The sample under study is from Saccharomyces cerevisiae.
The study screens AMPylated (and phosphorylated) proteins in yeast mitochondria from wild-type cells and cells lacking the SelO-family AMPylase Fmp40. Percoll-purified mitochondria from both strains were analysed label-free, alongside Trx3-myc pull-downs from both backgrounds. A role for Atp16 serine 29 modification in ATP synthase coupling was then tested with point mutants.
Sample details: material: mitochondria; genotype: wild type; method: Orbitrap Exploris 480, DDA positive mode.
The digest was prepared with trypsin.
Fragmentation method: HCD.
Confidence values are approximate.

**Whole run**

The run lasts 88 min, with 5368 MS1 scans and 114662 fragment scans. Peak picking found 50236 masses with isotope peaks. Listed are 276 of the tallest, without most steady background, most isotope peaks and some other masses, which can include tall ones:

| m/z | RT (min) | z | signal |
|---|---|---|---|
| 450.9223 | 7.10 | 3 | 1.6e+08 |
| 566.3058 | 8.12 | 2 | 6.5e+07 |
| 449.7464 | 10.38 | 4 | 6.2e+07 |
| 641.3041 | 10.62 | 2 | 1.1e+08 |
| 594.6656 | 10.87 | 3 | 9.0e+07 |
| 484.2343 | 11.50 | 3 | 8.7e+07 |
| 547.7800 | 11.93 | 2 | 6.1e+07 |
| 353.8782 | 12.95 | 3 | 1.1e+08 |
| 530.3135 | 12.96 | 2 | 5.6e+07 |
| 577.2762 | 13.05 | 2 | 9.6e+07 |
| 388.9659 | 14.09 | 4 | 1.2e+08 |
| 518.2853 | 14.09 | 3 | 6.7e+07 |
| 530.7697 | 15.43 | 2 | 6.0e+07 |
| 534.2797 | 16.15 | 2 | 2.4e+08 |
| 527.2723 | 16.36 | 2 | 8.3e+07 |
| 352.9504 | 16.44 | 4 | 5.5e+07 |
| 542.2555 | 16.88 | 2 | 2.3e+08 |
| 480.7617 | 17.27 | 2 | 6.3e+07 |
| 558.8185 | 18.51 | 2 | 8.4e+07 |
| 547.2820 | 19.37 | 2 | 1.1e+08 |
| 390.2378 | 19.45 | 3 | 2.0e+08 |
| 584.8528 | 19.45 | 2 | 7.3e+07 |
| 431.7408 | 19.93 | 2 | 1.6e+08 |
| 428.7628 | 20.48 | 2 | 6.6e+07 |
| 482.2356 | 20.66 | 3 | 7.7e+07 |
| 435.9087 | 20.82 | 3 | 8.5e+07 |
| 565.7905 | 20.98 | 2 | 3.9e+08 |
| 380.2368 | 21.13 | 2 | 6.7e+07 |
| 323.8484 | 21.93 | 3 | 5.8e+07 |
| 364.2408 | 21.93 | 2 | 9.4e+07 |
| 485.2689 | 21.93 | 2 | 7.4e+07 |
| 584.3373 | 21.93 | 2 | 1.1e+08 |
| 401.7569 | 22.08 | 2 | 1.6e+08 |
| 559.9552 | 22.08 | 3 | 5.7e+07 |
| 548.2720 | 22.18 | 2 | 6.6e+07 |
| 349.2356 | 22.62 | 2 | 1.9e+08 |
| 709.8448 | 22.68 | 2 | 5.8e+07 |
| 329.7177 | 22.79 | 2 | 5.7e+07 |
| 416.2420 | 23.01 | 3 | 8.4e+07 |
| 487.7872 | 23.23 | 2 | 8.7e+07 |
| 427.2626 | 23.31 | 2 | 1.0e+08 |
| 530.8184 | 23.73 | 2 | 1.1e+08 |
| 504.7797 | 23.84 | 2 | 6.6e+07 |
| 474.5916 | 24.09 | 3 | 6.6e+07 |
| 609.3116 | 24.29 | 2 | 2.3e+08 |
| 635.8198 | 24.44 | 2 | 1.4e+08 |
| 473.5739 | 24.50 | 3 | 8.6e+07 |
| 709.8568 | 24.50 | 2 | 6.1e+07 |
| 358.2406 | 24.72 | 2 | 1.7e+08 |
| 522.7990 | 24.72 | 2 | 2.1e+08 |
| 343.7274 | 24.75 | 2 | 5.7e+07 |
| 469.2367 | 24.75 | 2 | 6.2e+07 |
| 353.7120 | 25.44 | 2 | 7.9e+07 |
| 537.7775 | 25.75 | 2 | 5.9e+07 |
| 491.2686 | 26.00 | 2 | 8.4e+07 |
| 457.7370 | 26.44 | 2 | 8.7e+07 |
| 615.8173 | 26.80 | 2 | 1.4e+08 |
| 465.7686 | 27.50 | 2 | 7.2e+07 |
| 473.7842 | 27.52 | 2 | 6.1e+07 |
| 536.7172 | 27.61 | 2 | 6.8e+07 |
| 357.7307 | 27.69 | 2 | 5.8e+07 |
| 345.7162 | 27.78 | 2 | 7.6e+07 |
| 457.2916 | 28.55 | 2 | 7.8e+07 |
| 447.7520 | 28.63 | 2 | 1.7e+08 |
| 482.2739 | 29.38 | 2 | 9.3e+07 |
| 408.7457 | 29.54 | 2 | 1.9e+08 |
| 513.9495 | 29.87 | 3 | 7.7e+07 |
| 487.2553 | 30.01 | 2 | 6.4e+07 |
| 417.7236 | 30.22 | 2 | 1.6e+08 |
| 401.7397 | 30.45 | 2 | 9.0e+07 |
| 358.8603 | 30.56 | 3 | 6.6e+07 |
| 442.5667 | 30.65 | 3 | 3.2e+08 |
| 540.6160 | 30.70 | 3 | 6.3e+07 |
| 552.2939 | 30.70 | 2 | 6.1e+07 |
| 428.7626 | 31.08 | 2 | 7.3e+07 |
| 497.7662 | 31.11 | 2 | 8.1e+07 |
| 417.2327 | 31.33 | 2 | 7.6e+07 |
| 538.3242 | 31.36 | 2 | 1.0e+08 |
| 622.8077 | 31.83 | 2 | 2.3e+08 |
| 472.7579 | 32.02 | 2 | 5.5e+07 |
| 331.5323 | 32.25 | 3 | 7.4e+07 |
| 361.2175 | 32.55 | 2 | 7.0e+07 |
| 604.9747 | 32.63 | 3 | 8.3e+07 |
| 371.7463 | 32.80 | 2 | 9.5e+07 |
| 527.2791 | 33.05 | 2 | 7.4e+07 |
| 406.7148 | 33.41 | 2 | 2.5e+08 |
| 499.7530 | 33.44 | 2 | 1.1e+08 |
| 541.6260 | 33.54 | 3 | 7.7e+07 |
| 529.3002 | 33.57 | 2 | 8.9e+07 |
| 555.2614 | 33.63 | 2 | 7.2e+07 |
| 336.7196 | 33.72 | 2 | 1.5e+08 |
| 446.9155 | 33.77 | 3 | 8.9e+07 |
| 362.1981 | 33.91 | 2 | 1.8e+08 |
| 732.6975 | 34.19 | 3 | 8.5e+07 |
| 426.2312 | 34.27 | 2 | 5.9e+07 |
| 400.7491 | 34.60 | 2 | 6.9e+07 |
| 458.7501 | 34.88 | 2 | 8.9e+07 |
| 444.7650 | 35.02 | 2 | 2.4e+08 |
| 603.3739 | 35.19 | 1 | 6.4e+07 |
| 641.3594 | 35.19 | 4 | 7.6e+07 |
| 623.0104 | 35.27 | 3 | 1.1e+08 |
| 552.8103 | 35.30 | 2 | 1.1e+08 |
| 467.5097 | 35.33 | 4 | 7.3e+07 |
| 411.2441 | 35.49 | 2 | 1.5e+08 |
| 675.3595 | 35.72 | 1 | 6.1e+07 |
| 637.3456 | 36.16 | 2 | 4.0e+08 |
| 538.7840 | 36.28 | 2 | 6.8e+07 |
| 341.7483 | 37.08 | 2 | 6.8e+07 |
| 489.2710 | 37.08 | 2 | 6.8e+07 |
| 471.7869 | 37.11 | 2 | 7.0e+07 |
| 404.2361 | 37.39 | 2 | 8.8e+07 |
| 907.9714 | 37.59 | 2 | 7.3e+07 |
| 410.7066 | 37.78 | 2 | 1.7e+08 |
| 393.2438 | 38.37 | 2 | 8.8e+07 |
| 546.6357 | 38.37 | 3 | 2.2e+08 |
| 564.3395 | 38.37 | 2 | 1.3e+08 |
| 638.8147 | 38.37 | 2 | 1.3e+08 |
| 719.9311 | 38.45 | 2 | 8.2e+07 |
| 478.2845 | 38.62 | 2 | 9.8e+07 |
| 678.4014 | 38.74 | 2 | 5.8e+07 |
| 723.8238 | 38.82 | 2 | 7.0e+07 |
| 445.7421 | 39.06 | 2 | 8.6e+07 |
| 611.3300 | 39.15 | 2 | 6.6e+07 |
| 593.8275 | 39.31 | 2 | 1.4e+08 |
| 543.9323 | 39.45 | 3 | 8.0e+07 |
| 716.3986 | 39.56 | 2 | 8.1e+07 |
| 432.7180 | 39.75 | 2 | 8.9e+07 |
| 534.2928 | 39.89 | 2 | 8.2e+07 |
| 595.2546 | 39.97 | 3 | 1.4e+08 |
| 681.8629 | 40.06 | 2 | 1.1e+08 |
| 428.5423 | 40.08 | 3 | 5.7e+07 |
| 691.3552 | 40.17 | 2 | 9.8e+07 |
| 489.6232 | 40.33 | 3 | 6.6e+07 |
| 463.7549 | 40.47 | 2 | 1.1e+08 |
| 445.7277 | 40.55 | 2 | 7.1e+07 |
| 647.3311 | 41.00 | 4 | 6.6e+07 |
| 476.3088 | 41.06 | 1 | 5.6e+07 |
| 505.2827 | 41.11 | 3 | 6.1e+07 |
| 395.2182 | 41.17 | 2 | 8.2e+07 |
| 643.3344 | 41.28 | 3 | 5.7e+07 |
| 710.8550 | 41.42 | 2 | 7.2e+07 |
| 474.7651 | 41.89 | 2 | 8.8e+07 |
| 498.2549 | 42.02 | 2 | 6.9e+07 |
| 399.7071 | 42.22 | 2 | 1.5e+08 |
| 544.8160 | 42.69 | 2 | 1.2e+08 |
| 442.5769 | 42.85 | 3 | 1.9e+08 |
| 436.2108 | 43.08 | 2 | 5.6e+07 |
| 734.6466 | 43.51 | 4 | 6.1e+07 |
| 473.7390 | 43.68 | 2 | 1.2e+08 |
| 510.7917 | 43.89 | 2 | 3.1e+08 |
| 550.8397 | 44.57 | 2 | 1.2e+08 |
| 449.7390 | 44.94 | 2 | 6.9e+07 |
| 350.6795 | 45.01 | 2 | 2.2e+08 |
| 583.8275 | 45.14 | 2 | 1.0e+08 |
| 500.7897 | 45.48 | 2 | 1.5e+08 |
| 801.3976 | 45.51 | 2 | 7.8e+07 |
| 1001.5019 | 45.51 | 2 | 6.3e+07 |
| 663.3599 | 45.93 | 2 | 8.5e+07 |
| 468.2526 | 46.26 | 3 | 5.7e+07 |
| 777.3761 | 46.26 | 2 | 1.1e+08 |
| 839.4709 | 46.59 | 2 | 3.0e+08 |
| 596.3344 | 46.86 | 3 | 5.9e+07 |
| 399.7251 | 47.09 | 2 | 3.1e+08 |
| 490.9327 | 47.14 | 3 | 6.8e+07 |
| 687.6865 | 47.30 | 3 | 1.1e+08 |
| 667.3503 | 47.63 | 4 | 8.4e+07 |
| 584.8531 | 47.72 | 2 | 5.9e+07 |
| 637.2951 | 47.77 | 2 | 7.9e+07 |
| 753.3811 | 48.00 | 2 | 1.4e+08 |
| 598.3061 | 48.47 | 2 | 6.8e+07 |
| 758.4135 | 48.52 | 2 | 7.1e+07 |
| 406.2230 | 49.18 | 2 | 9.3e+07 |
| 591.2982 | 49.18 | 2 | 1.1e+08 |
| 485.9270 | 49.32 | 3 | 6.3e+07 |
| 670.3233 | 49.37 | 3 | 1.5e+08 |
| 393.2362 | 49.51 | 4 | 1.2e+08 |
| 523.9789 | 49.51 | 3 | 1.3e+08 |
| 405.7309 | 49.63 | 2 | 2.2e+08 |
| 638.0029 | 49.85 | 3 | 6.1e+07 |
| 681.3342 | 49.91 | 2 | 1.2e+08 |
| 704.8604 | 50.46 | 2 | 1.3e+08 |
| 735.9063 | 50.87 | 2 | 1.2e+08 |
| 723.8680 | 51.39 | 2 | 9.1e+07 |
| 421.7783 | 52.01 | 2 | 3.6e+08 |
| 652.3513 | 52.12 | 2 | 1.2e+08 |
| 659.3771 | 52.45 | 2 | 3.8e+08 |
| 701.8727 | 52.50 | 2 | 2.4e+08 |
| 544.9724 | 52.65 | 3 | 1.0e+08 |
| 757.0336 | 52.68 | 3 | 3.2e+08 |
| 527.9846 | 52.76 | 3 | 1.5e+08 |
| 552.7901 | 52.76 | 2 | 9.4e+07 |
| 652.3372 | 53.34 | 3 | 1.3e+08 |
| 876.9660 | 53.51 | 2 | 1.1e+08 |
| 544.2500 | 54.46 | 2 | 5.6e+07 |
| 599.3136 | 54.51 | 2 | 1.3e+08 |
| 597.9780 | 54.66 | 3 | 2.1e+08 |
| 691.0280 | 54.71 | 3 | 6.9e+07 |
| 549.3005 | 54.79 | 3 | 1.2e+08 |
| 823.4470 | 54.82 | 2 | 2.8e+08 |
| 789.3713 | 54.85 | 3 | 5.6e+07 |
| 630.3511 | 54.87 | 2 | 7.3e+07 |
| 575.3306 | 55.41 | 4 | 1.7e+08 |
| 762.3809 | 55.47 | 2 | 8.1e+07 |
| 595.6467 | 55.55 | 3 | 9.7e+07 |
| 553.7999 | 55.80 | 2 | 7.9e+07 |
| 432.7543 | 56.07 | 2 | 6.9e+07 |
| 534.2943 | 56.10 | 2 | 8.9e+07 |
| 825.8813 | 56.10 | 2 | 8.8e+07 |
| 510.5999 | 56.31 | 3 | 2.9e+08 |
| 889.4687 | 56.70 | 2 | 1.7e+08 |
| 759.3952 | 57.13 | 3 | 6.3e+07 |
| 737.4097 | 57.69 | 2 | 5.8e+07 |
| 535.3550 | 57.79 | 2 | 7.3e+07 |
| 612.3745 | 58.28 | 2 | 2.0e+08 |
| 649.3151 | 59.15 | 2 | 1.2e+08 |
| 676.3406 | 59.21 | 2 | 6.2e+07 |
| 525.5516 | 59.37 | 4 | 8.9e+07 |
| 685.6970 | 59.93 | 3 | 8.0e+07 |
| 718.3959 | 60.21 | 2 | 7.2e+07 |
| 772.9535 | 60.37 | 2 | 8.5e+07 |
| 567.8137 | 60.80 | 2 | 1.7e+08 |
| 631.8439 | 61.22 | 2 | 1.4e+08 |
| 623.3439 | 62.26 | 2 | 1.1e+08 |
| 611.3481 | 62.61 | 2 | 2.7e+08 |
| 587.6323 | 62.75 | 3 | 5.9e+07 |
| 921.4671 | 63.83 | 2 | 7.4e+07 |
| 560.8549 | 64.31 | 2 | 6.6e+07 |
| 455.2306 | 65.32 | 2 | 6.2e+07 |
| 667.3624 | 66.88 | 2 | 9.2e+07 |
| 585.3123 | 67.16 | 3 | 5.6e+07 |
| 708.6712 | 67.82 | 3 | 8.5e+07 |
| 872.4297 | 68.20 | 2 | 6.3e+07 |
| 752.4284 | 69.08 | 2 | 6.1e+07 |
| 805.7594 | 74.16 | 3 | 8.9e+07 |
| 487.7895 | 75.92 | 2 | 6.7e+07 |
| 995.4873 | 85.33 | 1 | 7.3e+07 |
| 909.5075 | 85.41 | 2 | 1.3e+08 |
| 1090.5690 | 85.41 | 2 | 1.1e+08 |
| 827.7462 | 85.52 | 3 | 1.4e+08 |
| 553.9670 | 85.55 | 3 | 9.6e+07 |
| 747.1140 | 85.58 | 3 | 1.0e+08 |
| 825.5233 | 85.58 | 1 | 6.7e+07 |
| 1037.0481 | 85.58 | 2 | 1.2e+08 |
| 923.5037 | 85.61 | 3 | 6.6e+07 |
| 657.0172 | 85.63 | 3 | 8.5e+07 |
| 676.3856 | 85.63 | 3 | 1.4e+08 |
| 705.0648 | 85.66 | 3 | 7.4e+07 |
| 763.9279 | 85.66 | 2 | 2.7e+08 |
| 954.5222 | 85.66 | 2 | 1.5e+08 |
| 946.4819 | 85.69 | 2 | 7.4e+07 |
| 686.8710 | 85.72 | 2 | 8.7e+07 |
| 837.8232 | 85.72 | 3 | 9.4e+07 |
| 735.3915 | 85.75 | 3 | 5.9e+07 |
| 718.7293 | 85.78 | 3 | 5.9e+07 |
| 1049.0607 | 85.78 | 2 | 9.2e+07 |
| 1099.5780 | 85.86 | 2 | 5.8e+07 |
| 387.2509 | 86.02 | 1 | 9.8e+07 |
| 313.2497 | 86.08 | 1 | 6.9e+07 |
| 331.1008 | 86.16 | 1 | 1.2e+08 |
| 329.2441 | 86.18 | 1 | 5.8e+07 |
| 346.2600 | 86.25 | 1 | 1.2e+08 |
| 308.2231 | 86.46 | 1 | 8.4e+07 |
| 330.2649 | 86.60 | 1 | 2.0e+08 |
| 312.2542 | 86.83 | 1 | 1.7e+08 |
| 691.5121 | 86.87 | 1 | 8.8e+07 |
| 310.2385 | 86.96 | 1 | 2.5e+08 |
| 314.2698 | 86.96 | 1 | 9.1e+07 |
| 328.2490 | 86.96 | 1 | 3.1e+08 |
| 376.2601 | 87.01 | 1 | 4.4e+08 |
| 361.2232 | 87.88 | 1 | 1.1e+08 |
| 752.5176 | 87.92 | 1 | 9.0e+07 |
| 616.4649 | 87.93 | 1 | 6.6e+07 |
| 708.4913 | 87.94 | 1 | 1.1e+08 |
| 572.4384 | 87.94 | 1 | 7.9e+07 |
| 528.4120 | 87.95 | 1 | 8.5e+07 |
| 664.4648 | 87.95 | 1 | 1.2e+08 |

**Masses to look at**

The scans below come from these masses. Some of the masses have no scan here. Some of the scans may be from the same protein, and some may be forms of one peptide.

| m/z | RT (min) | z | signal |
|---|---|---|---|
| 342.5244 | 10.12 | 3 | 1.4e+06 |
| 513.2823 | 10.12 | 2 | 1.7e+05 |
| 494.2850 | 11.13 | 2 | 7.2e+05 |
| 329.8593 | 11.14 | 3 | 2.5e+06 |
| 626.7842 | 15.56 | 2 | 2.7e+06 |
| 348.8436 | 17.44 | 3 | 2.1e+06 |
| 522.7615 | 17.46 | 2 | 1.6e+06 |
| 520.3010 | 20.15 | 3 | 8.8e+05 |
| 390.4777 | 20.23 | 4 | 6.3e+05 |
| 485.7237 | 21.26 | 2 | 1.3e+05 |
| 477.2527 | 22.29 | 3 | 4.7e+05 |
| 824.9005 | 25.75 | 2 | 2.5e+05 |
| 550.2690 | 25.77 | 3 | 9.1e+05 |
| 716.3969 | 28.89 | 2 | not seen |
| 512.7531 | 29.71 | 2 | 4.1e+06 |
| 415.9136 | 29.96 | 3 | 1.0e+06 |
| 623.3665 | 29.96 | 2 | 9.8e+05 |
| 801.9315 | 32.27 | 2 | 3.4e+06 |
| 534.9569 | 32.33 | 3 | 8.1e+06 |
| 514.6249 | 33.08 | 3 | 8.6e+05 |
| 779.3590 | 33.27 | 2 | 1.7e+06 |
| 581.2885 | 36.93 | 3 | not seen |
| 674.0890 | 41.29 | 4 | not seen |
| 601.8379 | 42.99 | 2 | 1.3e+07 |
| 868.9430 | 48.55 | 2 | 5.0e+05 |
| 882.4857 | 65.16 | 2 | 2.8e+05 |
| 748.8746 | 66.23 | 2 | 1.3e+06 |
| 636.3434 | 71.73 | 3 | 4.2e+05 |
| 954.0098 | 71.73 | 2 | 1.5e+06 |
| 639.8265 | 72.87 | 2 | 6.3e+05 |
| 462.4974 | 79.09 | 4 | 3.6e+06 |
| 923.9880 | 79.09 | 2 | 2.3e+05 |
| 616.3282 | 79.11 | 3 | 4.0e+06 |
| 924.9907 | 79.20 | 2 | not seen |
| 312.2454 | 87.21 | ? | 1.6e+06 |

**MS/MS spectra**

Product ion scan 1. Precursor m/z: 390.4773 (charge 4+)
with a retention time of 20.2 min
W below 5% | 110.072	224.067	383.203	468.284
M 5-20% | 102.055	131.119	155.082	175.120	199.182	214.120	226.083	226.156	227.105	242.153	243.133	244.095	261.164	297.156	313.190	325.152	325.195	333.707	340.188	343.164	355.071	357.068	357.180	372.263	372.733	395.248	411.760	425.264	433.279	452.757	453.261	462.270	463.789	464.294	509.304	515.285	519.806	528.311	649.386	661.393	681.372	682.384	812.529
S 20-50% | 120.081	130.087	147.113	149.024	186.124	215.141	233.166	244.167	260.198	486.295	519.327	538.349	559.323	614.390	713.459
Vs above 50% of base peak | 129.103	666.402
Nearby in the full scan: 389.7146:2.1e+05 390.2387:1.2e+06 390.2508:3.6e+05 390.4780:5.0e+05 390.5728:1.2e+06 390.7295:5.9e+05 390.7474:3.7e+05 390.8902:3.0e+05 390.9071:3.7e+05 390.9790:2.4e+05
Suggested sequence: QSNVLLDKDITGKK (prob. 90%)
Peaks accounted for:
mz,ion
147.113,y(1)
433.279,y(4)
661.393,y(6)
395.248,y(7) 2+
452.757,y(8) 2+
509.304,y(9) 2+
129.103,y(1)-H2O
130.087,y(1)-NH3
453.261,y(8) 2+ 13C
Looks chimeric with: LENVVKPEIK/3 at m/z 390.24, with b(2) 243.133, y(2) 260.198, b(3) 357.180, y(4) 486.295, y(5) 614.390, y(6) 713.459, y(7) 812.529

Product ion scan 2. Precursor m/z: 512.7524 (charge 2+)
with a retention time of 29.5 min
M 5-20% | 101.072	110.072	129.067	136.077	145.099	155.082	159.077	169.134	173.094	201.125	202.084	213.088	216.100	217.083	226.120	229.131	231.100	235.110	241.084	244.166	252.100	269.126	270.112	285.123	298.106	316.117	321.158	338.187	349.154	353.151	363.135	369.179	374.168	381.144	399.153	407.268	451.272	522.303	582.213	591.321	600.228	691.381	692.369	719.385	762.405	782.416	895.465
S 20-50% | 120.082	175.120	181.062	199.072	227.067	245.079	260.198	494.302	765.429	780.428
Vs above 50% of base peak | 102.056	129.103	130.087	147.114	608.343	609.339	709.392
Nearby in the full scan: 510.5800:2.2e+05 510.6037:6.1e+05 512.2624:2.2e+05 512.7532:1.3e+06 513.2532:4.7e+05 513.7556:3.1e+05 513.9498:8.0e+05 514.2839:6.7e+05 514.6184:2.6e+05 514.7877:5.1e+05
Suggested sequence: EDATNSFLK (prob. 99%)
Peaks accounted for:
mz,ion
147.114,y(1)
260.198,y(2)
407.268,y(3)
494.302,y(4)
608.343,y(5)
709.392,y(6)
780.428,y(7)
895.465,y(8)
245.079,b(2)
316.117,b(3)
129.103,y(1)-H2O
130.087,y(1)-NH3
591.321,y(5)-NH3
691.381,y(6)-H2O
692.369,y(6)-NH3
227.067,b(2)-H2O
298.106,b(3)-H2O
399.153,b(4)-H2O
600.228,b(6)-H2O
102.056,a(1)
217.083,a(2)
145.099,AT-CO internal
155.082,AT-H2O internal
173.094,AT internal
202.084,NS internal
216.100,TN internal
235.110,SF internal
349.154,NSF internal
374.168,ATNS internal
120.082,immonium F
Looks chimeric with: EEGVSALYR/2 at m/z 512.26, with y(1) 175.120, y(2) 338.187, y(3) 451.272, y(4) 522.303, y(5) 609.339, y(7) 765.429

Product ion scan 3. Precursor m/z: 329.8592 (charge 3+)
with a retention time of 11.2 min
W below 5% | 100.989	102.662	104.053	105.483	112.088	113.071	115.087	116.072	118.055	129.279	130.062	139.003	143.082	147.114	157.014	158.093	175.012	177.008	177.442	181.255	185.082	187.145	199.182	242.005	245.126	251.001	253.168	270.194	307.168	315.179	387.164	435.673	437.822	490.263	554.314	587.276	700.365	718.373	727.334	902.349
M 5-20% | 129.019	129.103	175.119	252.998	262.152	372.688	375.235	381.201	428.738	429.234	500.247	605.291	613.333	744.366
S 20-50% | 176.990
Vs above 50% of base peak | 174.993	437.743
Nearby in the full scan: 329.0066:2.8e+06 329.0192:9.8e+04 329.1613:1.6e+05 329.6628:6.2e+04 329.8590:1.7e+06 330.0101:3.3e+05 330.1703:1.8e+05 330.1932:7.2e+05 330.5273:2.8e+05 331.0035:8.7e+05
Suggested sequence: ILRDDISR (prob. 99%)
Peaks accounted for:
mz,ion
175.119,y(1)
262.152,y(2)
375.235,y(3)
490.263,y(4)
605.291,y(5)
381.201,y(6) 2+
437.743,y(7) 2+
613.333,b(5)
307.168,b(5) 2+
158.093,y(1)-NH3
245.126,y(2)-NH3
587.276,y(5)-H2O
744.366,y(6)-NH3
372.688,y(6)-NH3 2+
428.738,y(7)-H2O 2+
429.234,y(7)-NH3 2+
199.182,a(2)
270.194,LR internal
387.164,RDD internal
500.247,LRDD internal
112.088,immonium R-NH3

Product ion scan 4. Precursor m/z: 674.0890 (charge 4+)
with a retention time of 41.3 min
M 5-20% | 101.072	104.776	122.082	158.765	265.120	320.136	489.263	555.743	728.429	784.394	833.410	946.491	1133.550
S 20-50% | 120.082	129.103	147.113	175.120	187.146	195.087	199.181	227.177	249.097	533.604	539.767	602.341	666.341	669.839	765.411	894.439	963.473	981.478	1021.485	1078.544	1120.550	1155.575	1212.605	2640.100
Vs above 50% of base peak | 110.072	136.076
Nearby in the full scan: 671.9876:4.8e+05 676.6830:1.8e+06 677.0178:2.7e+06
Suggested sequence: QHAFAHIESHLDKTPSEYIQWR (prob. 90%)
Peaks accounted for:
mz,ion
175.120,y(1)
489.263,y(3)
602.341,y(4)
765.411,y(5)
894.439,y(6)
981.478,y(7)
1078.544,y(8)
539.767,y(8) 2+
1021.485,b(9)
963.473,y(7)-H2O
249.097,b(2)-NH3
320.136,b(3)-NH3
101.072,a(1)
669.839,p-NH3 4+
110.072,immonium H
120.082,immonium F
136.076,immonium Y

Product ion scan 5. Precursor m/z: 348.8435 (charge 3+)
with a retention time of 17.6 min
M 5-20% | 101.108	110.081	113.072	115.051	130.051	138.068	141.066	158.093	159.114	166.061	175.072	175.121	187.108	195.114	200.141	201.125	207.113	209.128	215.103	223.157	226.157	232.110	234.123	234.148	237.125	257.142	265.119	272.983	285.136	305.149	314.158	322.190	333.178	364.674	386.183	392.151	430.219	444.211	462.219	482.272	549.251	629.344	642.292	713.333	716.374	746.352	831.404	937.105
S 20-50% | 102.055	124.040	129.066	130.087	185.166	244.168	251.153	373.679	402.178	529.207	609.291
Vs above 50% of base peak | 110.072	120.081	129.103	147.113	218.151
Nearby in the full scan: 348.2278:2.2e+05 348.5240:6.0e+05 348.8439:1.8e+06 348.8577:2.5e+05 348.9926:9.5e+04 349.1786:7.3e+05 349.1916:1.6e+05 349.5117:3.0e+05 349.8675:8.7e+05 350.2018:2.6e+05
Suggested sequence: NALHFEDAK (prob. 99%)
Peaks accounted for:
mz,ion
147.113,y(1)
218.151,y(2)
333.178,y(3)
462.219,y(4)
609.291,y(5)
305.149,y(5) 2+
746.352,y(6)
373.679,y(6) 2+
430.219,y(7) 2+
129.103,y(1)-H2O
130.087,y(1)-NH3
200.141,y(2)-H2O
201.125,y(2)-NH3
444.211,y(4)-H2O
364.674,y(6)-H2O 2+
158.093,a(2)
223.157,LH-CO internal
251.153,LH internal
257.142,HF-CO internal
285.136,HF internal
322.190,ALH internal
529.207,HFED internal
101.108,immonium K
102.055,immonium E
110.072,immonium H
120.081,immonium F

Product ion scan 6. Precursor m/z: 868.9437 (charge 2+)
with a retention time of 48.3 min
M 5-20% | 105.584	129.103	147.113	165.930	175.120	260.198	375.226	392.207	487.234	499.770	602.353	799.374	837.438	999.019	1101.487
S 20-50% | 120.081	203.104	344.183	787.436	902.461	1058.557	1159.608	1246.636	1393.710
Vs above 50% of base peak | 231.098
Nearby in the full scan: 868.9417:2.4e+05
Suggested sequence: TEIFSTGVDGQAGVDIK (prob. 99%)
Peaks accounted for:
mz,ion
147.113,y(1)
260.198,y(2)
375.226,y(3)
602.353,y(6)
787.436,y(8)
902.461,y(9)
1058.557,y(11)
1159.608,y(12)
1246.636,y(13)
1393.710,y(14)
231.098,b(2)
344.183,b(3)
129.103,y(1)-H2O
203.104,a(2)
120.081,immonium F

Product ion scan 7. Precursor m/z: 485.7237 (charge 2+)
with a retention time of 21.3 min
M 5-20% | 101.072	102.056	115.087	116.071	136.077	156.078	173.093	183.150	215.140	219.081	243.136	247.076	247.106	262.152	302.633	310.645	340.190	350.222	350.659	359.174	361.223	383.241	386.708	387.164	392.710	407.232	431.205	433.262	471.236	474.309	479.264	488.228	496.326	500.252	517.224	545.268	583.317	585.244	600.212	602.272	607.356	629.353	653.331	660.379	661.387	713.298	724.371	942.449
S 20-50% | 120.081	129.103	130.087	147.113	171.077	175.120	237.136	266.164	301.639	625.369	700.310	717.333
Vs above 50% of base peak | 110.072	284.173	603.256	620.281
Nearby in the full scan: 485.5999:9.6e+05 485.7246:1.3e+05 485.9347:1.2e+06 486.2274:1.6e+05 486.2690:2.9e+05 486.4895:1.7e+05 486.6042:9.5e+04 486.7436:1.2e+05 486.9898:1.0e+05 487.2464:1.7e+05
Suggested sequence: DMAVM[Oxidation]PYK (prob. 90%)
Peaks accounted for:
mz,ion
147.113,y(1)
407.232,y(3)
653.331,y(5)
724.371,y(6)
247.076,b(2)
129.103,y(1)-H2O
130.087,y(1)-NH3
660.379,y(6)-CH4SO
219.081,a(2)
136.077,immonium Y
Looks chimeric with: QYRGDPIEIVHK/3 at m/z 485.60, with y(2) 284.173, y(3) 383.241, y(4) 496.326, b(5) 620.281, y(5) 625.369, b(6) 717.333

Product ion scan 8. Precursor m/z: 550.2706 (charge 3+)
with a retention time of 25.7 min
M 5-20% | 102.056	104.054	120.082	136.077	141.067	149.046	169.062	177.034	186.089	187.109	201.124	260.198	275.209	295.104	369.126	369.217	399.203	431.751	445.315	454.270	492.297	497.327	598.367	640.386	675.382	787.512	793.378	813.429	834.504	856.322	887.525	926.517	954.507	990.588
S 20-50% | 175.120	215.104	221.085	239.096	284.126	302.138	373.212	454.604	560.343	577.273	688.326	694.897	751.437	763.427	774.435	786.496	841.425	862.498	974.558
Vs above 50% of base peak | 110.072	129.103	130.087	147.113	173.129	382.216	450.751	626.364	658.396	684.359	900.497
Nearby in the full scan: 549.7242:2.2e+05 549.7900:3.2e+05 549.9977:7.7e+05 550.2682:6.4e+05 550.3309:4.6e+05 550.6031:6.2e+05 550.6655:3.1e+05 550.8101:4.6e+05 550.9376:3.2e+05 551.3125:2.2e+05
Suggested sequence: ANENDMSIDVN[Deamidated]GIKK (prob. 99%)
Peaks accounted for:
mz,ion
147.113,y(1)
275.209,y(2)
445.315,y(4)
560.343,y(5)
774.435,y(7)
887.525,y(8)
974.558,y(9)
186.089,b(2)
129.103,y(1)-H2O
130.087,y(1)-NH3
169.062,b(2)-NH3
102.056,immonium E
104.054,immonium M

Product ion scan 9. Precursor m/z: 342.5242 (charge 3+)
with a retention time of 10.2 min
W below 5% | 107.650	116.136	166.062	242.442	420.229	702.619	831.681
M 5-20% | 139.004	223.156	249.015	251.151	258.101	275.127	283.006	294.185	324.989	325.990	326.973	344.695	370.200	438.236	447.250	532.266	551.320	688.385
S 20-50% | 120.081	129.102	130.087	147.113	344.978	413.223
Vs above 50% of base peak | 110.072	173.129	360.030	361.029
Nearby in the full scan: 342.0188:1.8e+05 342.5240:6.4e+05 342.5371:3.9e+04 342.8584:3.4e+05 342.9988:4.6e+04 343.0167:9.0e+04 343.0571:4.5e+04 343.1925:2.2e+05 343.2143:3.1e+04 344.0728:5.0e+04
Suggested sequence: SLHHLGSFK (prob. 99%)
Peaks accounted for:
mz,ion
147.113,y(1)
294.185,y(2)
438.236,y(4)
551.320,y(5)
688.385,y(6)
344.695,y(6) 2+
413.223,y(7) 2+
129.102,y(1)-H2O
130.087,y(1)-NH3
420.229,y(4)-H2O
173.129,a(2)
223.156,LH-CO internal
251.151,LH internal
275.127,HH internal
110.072,immonium H
120.081,immonium F

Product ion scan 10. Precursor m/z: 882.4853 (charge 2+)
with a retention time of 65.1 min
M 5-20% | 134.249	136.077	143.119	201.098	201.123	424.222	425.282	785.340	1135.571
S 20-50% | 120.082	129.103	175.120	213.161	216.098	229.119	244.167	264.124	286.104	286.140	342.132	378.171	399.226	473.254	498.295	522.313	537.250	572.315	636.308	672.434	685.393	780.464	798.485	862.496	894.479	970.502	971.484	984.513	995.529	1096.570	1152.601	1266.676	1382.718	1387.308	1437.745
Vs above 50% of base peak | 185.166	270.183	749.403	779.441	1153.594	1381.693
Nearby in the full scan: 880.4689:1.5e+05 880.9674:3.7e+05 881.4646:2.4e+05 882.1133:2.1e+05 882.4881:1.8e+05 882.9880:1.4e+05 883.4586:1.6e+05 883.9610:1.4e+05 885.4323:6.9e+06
Suggested sequence: VIGIDLGTTN[Deamidated]SAVAYIR (prob. 99%)
Peaks accounted for:
mz,ion
175.120,y(1)
522.313,y(4)
779.441,y(7)
894.479,y(8)
995.529,y(9)
1096.570,y(10)
1153.594,y(11)
1266.676,y(12)
1381.693,y(13)
213.161,b(2)
270.183,b(3)
498.295,b(5)
1135.571,y(11)-H2O
185.166,a(2)
201.123,ID-CO internal
229.119,ID internal
286.140,GID internal
399.226,IGID internal
136.077,immonium Y

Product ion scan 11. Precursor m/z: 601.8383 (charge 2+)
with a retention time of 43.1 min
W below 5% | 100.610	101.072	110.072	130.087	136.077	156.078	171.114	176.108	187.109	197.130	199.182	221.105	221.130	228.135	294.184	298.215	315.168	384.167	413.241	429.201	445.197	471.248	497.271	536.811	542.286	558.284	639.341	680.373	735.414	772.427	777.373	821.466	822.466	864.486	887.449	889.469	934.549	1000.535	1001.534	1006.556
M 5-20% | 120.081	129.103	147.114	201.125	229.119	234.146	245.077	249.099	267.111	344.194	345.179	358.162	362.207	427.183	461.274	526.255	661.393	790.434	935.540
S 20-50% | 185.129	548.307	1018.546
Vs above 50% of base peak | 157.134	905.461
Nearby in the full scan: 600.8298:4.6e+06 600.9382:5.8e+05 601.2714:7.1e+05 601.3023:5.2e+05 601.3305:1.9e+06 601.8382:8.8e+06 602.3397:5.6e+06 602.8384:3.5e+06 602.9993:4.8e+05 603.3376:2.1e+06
Suggested sequence: AIIDELSVQSK (prob. 99%)
Peaks accounted for:
mz,ion
147.114,y(1)
234.146,y(2)
362.207,y(3)
461.274,y(4)
548.307,y(5)
661.393,y(6)
790.434,y(7)
905.461,y(8)
1018.546,y(9)
185.129,b(2)
298.215,b(3)
413.241,b(4)
542.286,b(5)
129.103,y(1)-H2O
130.087,y(1)-NH3
344.194,y(3)-H2O
345.179,y(3)-NH3
772.427,y(7)-H2O
887.449,y(8)-H2O
1000.535,y(9)-H2O
157.134,a(2)
187.109,SV internal
201.125,LS internal
228.135,VQ internal
229.119,ID internal
245.077,DE internal
315.168,SVQ internal
358.162,IDE internal
445.197,DELS internal
471.248,IIDE internal
101.072,immonium Q
1001.534,y(9)-H2O 13C

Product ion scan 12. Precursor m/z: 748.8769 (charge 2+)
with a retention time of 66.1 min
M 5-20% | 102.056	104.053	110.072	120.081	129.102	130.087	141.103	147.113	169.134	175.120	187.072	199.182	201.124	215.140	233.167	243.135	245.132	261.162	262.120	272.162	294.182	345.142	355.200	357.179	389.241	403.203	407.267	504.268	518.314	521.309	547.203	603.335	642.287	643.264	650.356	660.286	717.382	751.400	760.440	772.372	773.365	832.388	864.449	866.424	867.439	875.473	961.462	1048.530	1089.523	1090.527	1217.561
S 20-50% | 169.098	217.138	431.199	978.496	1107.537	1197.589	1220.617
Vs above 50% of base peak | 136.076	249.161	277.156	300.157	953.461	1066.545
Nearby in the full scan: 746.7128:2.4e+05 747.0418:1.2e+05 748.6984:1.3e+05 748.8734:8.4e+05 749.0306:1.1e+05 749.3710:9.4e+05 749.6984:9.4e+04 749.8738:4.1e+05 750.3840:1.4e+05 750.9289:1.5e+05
Suggested sequence: ADIMISDTENLFK (prob. 90%)
Peaks accounted for:
mz,ion
147.113,y(1)
294.182,y(2)
407.267,y(3)
521.309,y(4)
650.356,y(5)
751.400,y(6)
866.424,y(7)
953.461,y(8)
1066.545,y(9)
1197.589,y(10)
187.072,b(2)
300.157,b(3)
431.199,b(4)
129.102,y(1)-H2O
130.087,y(1)-NH3
277.156,y(2)-NH3
1048.530,y(9)-H2O
272.162,a(3)
403.203,a(4)
201.124,IS internal
217.138,IM-CO internal
233.167,LF-CO internal
245.132,IM internal
261.162,LF internal
345.142,TEN internal
357.179,ENL internal
102.056,immonium E
104.053,immonium M
120.081,immonium F

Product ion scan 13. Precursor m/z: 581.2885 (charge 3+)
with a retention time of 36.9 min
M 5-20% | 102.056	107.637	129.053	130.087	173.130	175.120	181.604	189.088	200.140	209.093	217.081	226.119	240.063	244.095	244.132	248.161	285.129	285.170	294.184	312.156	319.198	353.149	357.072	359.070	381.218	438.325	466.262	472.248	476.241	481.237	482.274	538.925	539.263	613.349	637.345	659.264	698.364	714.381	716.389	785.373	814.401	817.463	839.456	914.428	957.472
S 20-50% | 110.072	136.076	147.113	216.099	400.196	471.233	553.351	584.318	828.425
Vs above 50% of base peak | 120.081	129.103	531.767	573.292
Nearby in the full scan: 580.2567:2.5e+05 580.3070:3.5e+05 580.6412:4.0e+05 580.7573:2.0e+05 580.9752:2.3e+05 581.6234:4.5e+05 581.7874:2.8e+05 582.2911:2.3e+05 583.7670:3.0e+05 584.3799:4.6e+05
Suggested sequence: RQN[Deamidated]AINSENTFFATK (prob. 95%)
Peaks accounted for:
mz,ion
147.113,y(1)
248.161,y(2)
319.198,y(3)
466.262,y(4)
714.381,y(6)
828.425,y(7)
957.472,y(8)
285.170,b(2)
400.196,b(3)
471.233,b(4)
584.318,b(5)
698.364,b(6)
914.428,b(8)
129.103,y(1)-H2O
130.087,y(1)-NH3
102.056,immonium E
120.081,immonium F

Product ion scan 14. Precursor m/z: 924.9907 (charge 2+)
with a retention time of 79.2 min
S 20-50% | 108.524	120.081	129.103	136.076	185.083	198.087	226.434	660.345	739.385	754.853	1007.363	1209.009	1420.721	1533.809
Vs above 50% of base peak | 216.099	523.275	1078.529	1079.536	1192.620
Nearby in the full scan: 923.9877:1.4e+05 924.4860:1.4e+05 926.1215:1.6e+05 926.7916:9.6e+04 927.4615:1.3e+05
Suggested sequence: NTVLDLLSVMTHPHNR at M+2 (prob. 90%)
Peaks accounted for:
mz,ion
523.275,y(4)
660.345,y(5)
1078.529,y(9)
216.099,b(2)
198.087,b(2)-H2O
1079.536,y(9) 13C

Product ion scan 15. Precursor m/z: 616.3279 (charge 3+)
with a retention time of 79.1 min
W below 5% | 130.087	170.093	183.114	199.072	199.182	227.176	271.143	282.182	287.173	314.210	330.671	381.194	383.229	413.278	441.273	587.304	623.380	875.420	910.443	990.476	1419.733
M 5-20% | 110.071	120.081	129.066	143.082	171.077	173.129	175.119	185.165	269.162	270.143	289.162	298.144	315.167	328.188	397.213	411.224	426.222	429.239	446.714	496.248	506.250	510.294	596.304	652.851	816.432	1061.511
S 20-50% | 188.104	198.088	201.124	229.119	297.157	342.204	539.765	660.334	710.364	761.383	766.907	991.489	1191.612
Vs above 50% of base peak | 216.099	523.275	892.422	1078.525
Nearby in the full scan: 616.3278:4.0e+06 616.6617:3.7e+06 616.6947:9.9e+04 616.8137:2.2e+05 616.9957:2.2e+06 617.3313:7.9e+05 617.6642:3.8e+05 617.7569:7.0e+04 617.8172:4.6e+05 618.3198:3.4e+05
Suggested sequence: NTVLDLLSVMTHPHNR (prob. 99%)
Peaks accounted for:
mz,ion
175.119,y(1)
289.162,y(2)
426.222,y(3)
523.275,y(4)
660.334,y(5)
330.671,y(5) 2+
761.383,y(6)
381.194,y(6) 2+
892.422,y(7)
446.714,y(7) 2+
991.489,y(8)
496.248,y(8) 2+
1078.525,y(9)
539.765,y(9) 2+
1191.612,y(10)
596.304,y(10) 2+
652.851,y(11) 2+
1419.733,y(12)
710.364,y(12) 2+
766.907,y(13) 2+
816.432,y(14) 2+
216.099,b(2)
315.167,b(3)
506.250,y(4)-NH3
587.304,y(10)-H2O 2+
198.088,b(2)-H2O
199.072,b(2)-NH3
297.157,b(3)-H2O
298.144,b(3)-NH3
411.224,b(4)-NH3
188.104,a(2)
287.173,a(3)
173.129,TV-CO internal
183.114,TV-H2O internal
199.182,LL-CO internal
201.124,TV internal
227.176,LL internal
229.119,LD internal
314.210,TVL internal
328.188,VLD internal
342.204,LDL internal
413.278,LLSV internal
429.239,TVLD internal
441.273,VLDL internal
110.071,immonium H

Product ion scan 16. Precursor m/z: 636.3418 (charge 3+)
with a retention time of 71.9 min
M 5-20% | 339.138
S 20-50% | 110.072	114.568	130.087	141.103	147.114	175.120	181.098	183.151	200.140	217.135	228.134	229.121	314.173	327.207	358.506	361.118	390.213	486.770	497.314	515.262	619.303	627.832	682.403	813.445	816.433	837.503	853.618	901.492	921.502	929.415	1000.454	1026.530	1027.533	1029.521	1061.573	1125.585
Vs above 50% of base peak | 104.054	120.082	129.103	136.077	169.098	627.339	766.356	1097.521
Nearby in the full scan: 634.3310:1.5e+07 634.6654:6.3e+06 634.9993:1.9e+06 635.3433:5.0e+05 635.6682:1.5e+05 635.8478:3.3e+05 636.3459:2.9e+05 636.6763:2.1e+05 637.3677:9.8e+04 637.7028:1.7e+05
Suggested sequence: VNLAVITVPAYFNDSQR (prob. 99%)
Peaks accounted for:
mz,ion
175.120,y(1)
390.213,y(3)
766.356,y(6)
929.415,y(7)
1000.454,y(8)
1097.521,y(9)
327.207,b(3)
497.314,b(5)
120.082,immonium F
136.077,immonium Y

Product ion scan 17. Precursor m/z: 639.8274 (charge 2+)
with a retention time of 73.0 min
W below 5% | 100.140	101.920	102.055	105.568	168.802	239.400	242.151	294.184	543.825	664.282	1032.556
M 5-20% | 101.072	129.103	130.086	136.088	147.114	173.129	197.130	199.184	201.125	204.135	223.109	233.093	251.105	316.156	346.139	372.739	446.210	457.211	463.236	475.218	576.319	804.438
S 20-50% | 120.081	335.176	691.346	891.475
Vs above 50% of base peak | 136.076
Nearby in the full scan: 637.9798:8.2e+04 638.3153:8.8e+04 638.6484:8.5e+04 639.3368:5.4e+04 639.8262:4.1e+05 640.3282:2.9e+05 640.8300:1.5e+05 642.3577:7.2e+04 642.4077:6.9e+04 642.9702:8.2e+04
Suggested sequence: [Gln->pyro-Glu]-QIYSLDLQMGK (prob. 99%)
Peaks accounted for:
mz,ion
147.114,y(1)
204.135,y(2)
335.176,y(3)
463.236,y(4)
576.319,y(5)
691.346,y(6)
804.438,y(7)
891.475,y(8)
475.218,b(4)
129.103,y(1)-H2O
130.086,y(1)-NH3
446.210,y(4)-NH3
457.211,b(4)-H2O
197.130,a(2)
173.129,SL-CO internal
201.125,SL internal
223.109,YS-CO internal
233.093,YS-H2O internal
242.151,LQ internal
251.105,YS internal
101.072,immonium Q
136.076,immonium Y

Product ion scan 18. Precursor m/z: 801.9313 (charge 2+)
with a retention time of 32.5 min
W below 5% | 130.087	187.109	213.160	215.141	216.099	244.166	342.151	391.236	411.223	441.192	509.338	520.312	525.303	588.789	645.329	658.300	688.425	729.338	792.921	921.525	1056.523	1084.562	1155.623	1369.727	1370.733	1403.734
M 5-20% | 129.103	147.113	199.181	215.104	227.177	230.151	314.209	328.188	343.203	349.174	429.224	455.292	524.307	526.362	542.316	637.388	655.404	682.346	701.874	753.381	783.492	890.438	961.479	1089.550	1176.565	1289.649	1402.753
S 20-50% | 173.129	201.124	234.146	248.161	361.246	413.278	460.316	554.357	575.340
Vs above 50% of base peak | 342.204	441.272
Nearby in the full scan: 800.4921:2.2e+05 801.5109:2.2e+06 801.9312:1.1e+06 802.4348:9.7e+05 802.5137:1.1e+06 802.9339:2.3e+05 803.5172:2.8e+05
Suggested sequence: TVLLSQAHAYAVDSK (prob. 99%)
Peaks accounted for:
mz,ion
147.113,y(1)
234.146,y(2)
349.174,y(3)
682.346,y(6)
753.381,y(7)
890.438,y(8)
961.479,y(9)
1089.550,y(10)
1176.565,y(11)
588.789,y(11) 2+
1289.649,y(12)
645.329,y(12) 2+
1402.753,y(13)
701.874,y(13) 2+
201.124,b(2)
314.209,b(3)
921.525,b(9)
1155.623,b(11)
1369.727,b(13)
129.103,y(1)-H2O
130.087,y(1)-NH3
173.129,a(2)
792.921,p-H2O 2+
413.278,VLLS internal
1370.733,b(13) 13C

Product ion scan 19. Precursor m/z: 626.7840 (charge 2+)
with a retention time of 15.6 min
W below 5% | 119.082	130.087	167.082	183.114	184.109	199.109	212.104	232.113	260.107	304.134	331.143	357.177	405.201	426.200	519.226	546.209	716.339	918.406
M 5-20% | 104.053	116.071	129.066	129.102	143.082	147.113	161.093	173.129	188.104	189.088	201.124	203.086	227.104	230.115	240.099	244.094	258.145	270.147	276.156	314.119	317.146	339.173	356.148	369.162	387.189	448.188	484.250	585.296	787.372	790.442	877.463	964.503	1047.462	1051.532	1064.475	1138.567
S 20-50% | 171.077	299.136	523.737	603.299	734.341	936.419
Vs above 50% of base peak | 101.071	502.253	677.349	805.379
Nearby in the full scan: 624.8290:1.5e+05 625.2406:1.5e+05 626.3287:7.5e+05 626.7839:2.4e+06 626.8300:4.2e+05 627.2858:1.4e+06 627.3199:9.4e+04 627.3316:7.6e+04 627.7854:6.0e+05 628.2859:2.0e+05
Suggested sequence: STQMAMTPEEK (prob. 99%)
Peaks accounted for:
mz,ion
147.113,y(1)
276.156,y(2)
405.201,y(3)
502.253,y(4)
603.299,y(5)
734.341,y(6)
805.379,y(7)
936.419,y(8)
1064.475,y(9)
189.088,b(2)
317.146,b(3)
448.188,b(4)
519.226,b(5)
129.102,y(1)-H2O
130.087,y(1)-NH3
258.145,y(2)-H2O
387.189,y(3)-H2O
787.372,y(7)-H2O
918.406,y(8)-H2O
523.737,y(9)-H2O 2+
171.077,b(2)-H2O
299.136,b(3)-H2O
161.093,a(2)
199.109,TP internal
203.086,MA internal
212.104,TQ-H2O internal
227.104,PE internal
230.115,TQ internal
232.113,QM-CO internal
260.107,QM internal
304.134,AMT internal
331.143,QMA internal
356.148,PEE internal
101.071,immonium Q
104.053,immonium M

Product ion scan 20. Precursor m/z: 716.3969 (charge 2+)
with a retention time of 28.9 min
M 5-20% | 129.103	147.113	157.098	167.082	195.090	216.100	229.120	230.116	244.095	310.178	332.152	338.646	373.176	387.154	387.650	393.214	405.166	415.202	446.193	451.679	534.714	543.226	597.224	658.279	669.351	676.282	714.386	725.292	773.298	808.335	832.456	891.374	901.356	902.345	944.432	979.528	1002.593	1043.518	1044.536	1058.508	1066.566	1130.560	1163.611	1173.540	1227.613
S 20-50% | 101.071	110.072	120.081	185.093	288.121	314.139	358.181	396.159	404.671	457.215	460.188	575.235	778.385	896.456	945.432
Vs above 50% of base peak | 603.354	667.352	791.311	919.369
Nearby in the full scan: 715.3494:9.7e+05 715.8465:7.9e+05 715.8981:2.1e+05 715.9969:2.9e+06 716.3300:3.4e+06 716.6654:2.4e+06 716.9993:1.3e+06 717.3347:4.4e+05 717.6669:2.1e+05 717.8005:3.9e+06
Suggested sequence: unidentified

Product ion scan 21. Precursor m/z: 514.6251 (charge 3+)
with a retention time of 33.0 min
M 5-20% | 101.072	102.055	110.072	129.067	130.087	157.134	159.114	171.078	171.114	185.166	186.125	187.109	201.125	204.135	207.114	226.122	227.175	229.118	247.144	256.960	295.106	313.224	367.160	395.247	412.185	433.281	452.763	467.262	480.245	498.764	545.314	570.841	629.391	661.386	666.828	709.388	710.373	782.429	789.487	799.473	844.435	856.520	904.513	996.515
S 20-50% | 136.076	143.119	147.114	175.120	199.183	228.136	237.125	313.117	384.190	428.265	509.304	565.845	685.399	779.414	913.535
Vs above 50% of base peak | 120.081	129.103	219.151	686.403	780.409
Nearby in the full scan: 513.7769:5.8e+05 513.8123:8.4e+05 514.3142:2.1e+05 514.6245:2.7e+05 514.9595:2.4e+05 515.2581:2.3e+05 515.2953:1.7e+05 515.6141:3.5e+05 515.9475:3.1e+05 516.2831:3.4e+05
Relative to scan 1, the neutral mass is about 17.03 Da lighter. Shared peaks include that scan's y(1), y(4), y(6), y(7) 2+, y(8) 2+ and y(9) 2+.
Suggested sequence: [Gln->pyro-Glu]-QSNVLLDKDITGKK (prob. 98%)
Peaks accounted for:
mz,ion
147.114,y(1)
433.281,y(4)
661.386,y(6)
789.487,y(7)
395.247,y(7) 2+
904.513,y(8)
452.763,y(8) 2+
509.304,y(9) 2+
565.845,y(10) 2+
313.117,b(3)
412.185,b(4)
996.515,b(9)
498.764,b(9) 2+
129.103,y(1)-H2O
130.087,y(1)-NH3
295.106,b(3)-H2O
171.078,a(2)
384.190,a(4)
101.072,immonium Q

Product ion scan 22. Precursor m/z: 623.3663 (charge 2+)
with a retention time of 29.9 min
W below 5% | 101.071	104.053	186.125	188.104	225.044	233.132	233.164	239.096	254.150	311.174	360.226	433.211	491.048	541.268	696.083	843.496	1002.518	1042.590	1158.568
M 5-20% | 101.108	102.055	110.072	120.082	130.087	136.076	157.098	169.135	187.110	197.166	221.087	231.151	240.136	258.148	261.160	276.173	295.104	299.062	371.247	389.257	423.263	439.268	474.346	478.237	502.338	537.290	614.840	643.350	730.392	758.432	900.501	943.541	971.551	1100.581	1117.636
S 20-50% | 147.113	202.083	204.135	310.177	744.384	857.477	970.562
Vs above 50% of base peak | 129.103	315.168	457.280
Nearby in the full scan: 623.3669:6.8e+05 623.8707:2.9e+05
Suggested sequence: KFIITGEPGVGK (prob. 99%)
Peaks accounted for:
mz,ion
147.113,y(1)
204.135,y(2)
360.226,y(4)
457.280,y(5)
643.350,y(7)
744.384,y(8)
857.477,y(9)
970.562,y(10)
1117.636,y(11)
276.173,b(2)
389.257,b(3)
502.338,b(4)
943.541,b(9)
1042.590,b(10)
129.103,y(1)-H2O
130.087,y(1)-NH3
186.125,y(2)-H2O
187.110,y(2)-NH3
371.247,b(3)-H2O
101.108,a(1)
474.346,a(4)
254.150,PGV internal
311.174,PGVG internal
102.055,immonium E
120.082,immonium F

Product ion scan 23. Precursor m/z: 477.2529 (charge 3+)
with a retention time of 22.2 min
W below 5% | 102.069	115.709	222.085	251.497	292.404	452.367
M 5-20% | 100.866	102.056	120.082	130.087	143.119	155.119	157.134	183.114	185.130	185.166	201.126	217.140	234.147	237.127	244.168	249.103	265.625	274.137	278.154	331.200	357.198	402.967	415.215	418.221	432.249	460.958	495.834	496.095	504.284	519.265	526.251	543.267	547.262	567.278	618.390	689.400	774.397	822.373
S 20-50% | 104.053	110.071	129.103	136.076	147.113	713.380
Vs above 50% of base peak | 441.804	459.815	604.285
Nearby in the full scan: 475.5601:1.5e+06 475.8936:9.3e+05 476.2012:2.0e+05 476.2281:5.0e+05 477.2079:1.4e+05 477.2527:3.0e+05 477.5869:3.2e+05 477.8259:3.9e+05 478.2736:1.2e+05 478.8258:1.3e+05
Suggested sequence: RFNEGLGLQHMK (prob. 99%)
Peaks accounted for:
mz,ion
147.113,y(1)
278.154,y(2)
415.215,y(3)
543.267,y(4)
713.380,y(6)
357.198,y(6) 2+
418.221,b(3)
547.262,b(4)
274.137,b(4) 2+
604.285,b(5)
774.397,b(7)
129.103,y(1)-H2O
130.087,y(1)-NH3
526.251,y(4)-NH3
265.625,b(4)-NH3 2+
102.056,immonium E
104.053,immonium M
110.071,immonium H
120.082,immonium F

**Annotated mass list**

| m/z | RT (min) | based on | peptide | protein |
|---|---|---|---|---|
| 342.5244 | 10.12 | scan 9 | SLHHLGSFK | RSM23 |
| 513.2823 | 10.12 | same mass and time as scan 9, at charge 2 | SLHHLGSFK | RSM23 |
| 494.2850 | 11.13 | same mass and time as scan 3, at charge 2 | ILRDDISR | BOL3 |
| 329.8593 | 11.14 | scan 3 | ILRDDISR | BOL3 |
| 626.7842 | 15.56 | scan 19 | STQMAMTPEEK | BOL3 |
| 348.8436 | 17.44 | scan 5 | NALHFEDAK | ARG7 |
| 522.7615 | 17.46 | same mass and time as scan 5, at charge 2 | NALHFEDAK | ARG7 |
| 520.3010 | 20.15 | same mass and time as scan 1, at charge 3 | QSNVLLDKDITGKK | RSM23 |
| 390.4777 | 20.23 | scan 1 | QSNVLLDKDITGKK | RSM23 |
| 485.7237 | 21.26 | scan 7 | DMAVM[Oxidation]PYK | SSQ1 |
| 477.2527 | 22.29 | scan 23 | RFNEGLGLQHMK | PGS1 |
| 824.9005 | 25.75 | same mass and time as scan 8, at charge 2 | ANENDMSIDVN[Deamidated]GIKK | SSQ1 |
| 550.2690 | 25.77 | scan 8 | ANENDMSIDVN[Deamidated]GIKK | SSQ1 |
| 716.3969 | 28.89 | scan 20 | unlabelled | - |
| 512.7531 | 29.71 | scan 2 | EDATNSFLK | RSM23 |
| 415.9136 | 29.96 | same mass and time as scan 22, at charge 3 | KFIITGEPGVGK | RSM23 |
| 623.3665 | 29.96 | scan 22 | KFIITGEPGVGK | RSM23 |
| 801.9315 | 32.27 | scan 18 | TVLLSQAHAYAVDSK | RSM23 |
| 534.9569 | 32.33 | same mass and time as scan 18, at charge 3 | TVLLSQAHAYAVDSK | RSM23 |
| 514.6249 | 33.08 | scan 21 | [Gln->pyro-Glu]-QSNVLLDKDITGKK | RSM23 |
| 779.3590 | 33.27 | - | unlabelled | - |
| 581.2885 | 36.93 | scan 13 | RQN[Deamidated]AINSENTFFATK | SSQ1 |
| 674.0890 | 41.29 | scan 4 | QHAFAHIESHLDKTPSEYIQWR | YEF3 (or a close relative) |
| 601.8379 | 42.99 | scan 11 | AIIDELSVQSK | RSM23 |
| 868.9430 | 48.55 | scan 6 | TEIFSTGVDGQAGVDIK | SSQ1 |
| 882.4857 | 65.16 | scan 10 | VIGIDLGTTN[Deamidated]SAVAYIR | SSQ1 |
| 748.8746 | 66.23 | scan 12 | ADIMISDTENLFK | SSQ1 |
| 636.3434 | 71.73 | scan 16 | VNLAVITVPAYFNDSQR | SSQ1 |
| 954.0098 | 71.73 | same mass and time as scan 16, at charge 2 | VNLAVITVPAYFNDSQR | SSQ1 |
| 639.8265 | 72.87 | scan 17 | [Gln->pyro-Glu]-QIYSLDLQMGK | RSM23 |
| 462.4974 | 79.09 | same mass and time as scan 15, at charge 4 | NTVLDLLSVMTHPHNR | RSM23 |
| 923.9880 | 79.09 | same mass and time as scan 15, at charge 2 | NTVLDLLSVMTHPHNR | RSM23 |
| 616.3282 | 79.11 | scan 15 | NTVLDLLSVMTHPHNR | RSM23 |
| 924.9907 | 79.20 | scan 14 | NTVLDLLSVMTHPHNR at M+2 | RSM23 |
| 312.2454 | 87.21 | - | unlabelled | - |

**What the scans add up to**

- Scans 1, 2, 9, 11, 14, 15, 17, 18, 21 and 22: 8 peptides of Small ribosomal subunit protein mS29 (RSM23, Q01163). These scans cover residues 103-111, 128-136, 145-171, 253-268, 274-284, 312-322 and 408-421 of its 450 residues.
- Scans 3 and 19: 2 peptides of BolA-like protein 3 (BOL3, P39724). These scans cover residues 30-40 and 92-99 of its 118 residues.
- Scans 6, 7, 8, 10, 12, 13 and 16: 7 peptides of Iron-sulfur cluster biogenesis chaperone, mitochondrial (SSQ1, Q05931). These scans cover residues 30-46, 94-108, 123-130, 175-191, 459-475, 575-587 and 618-632 of its 657 residues.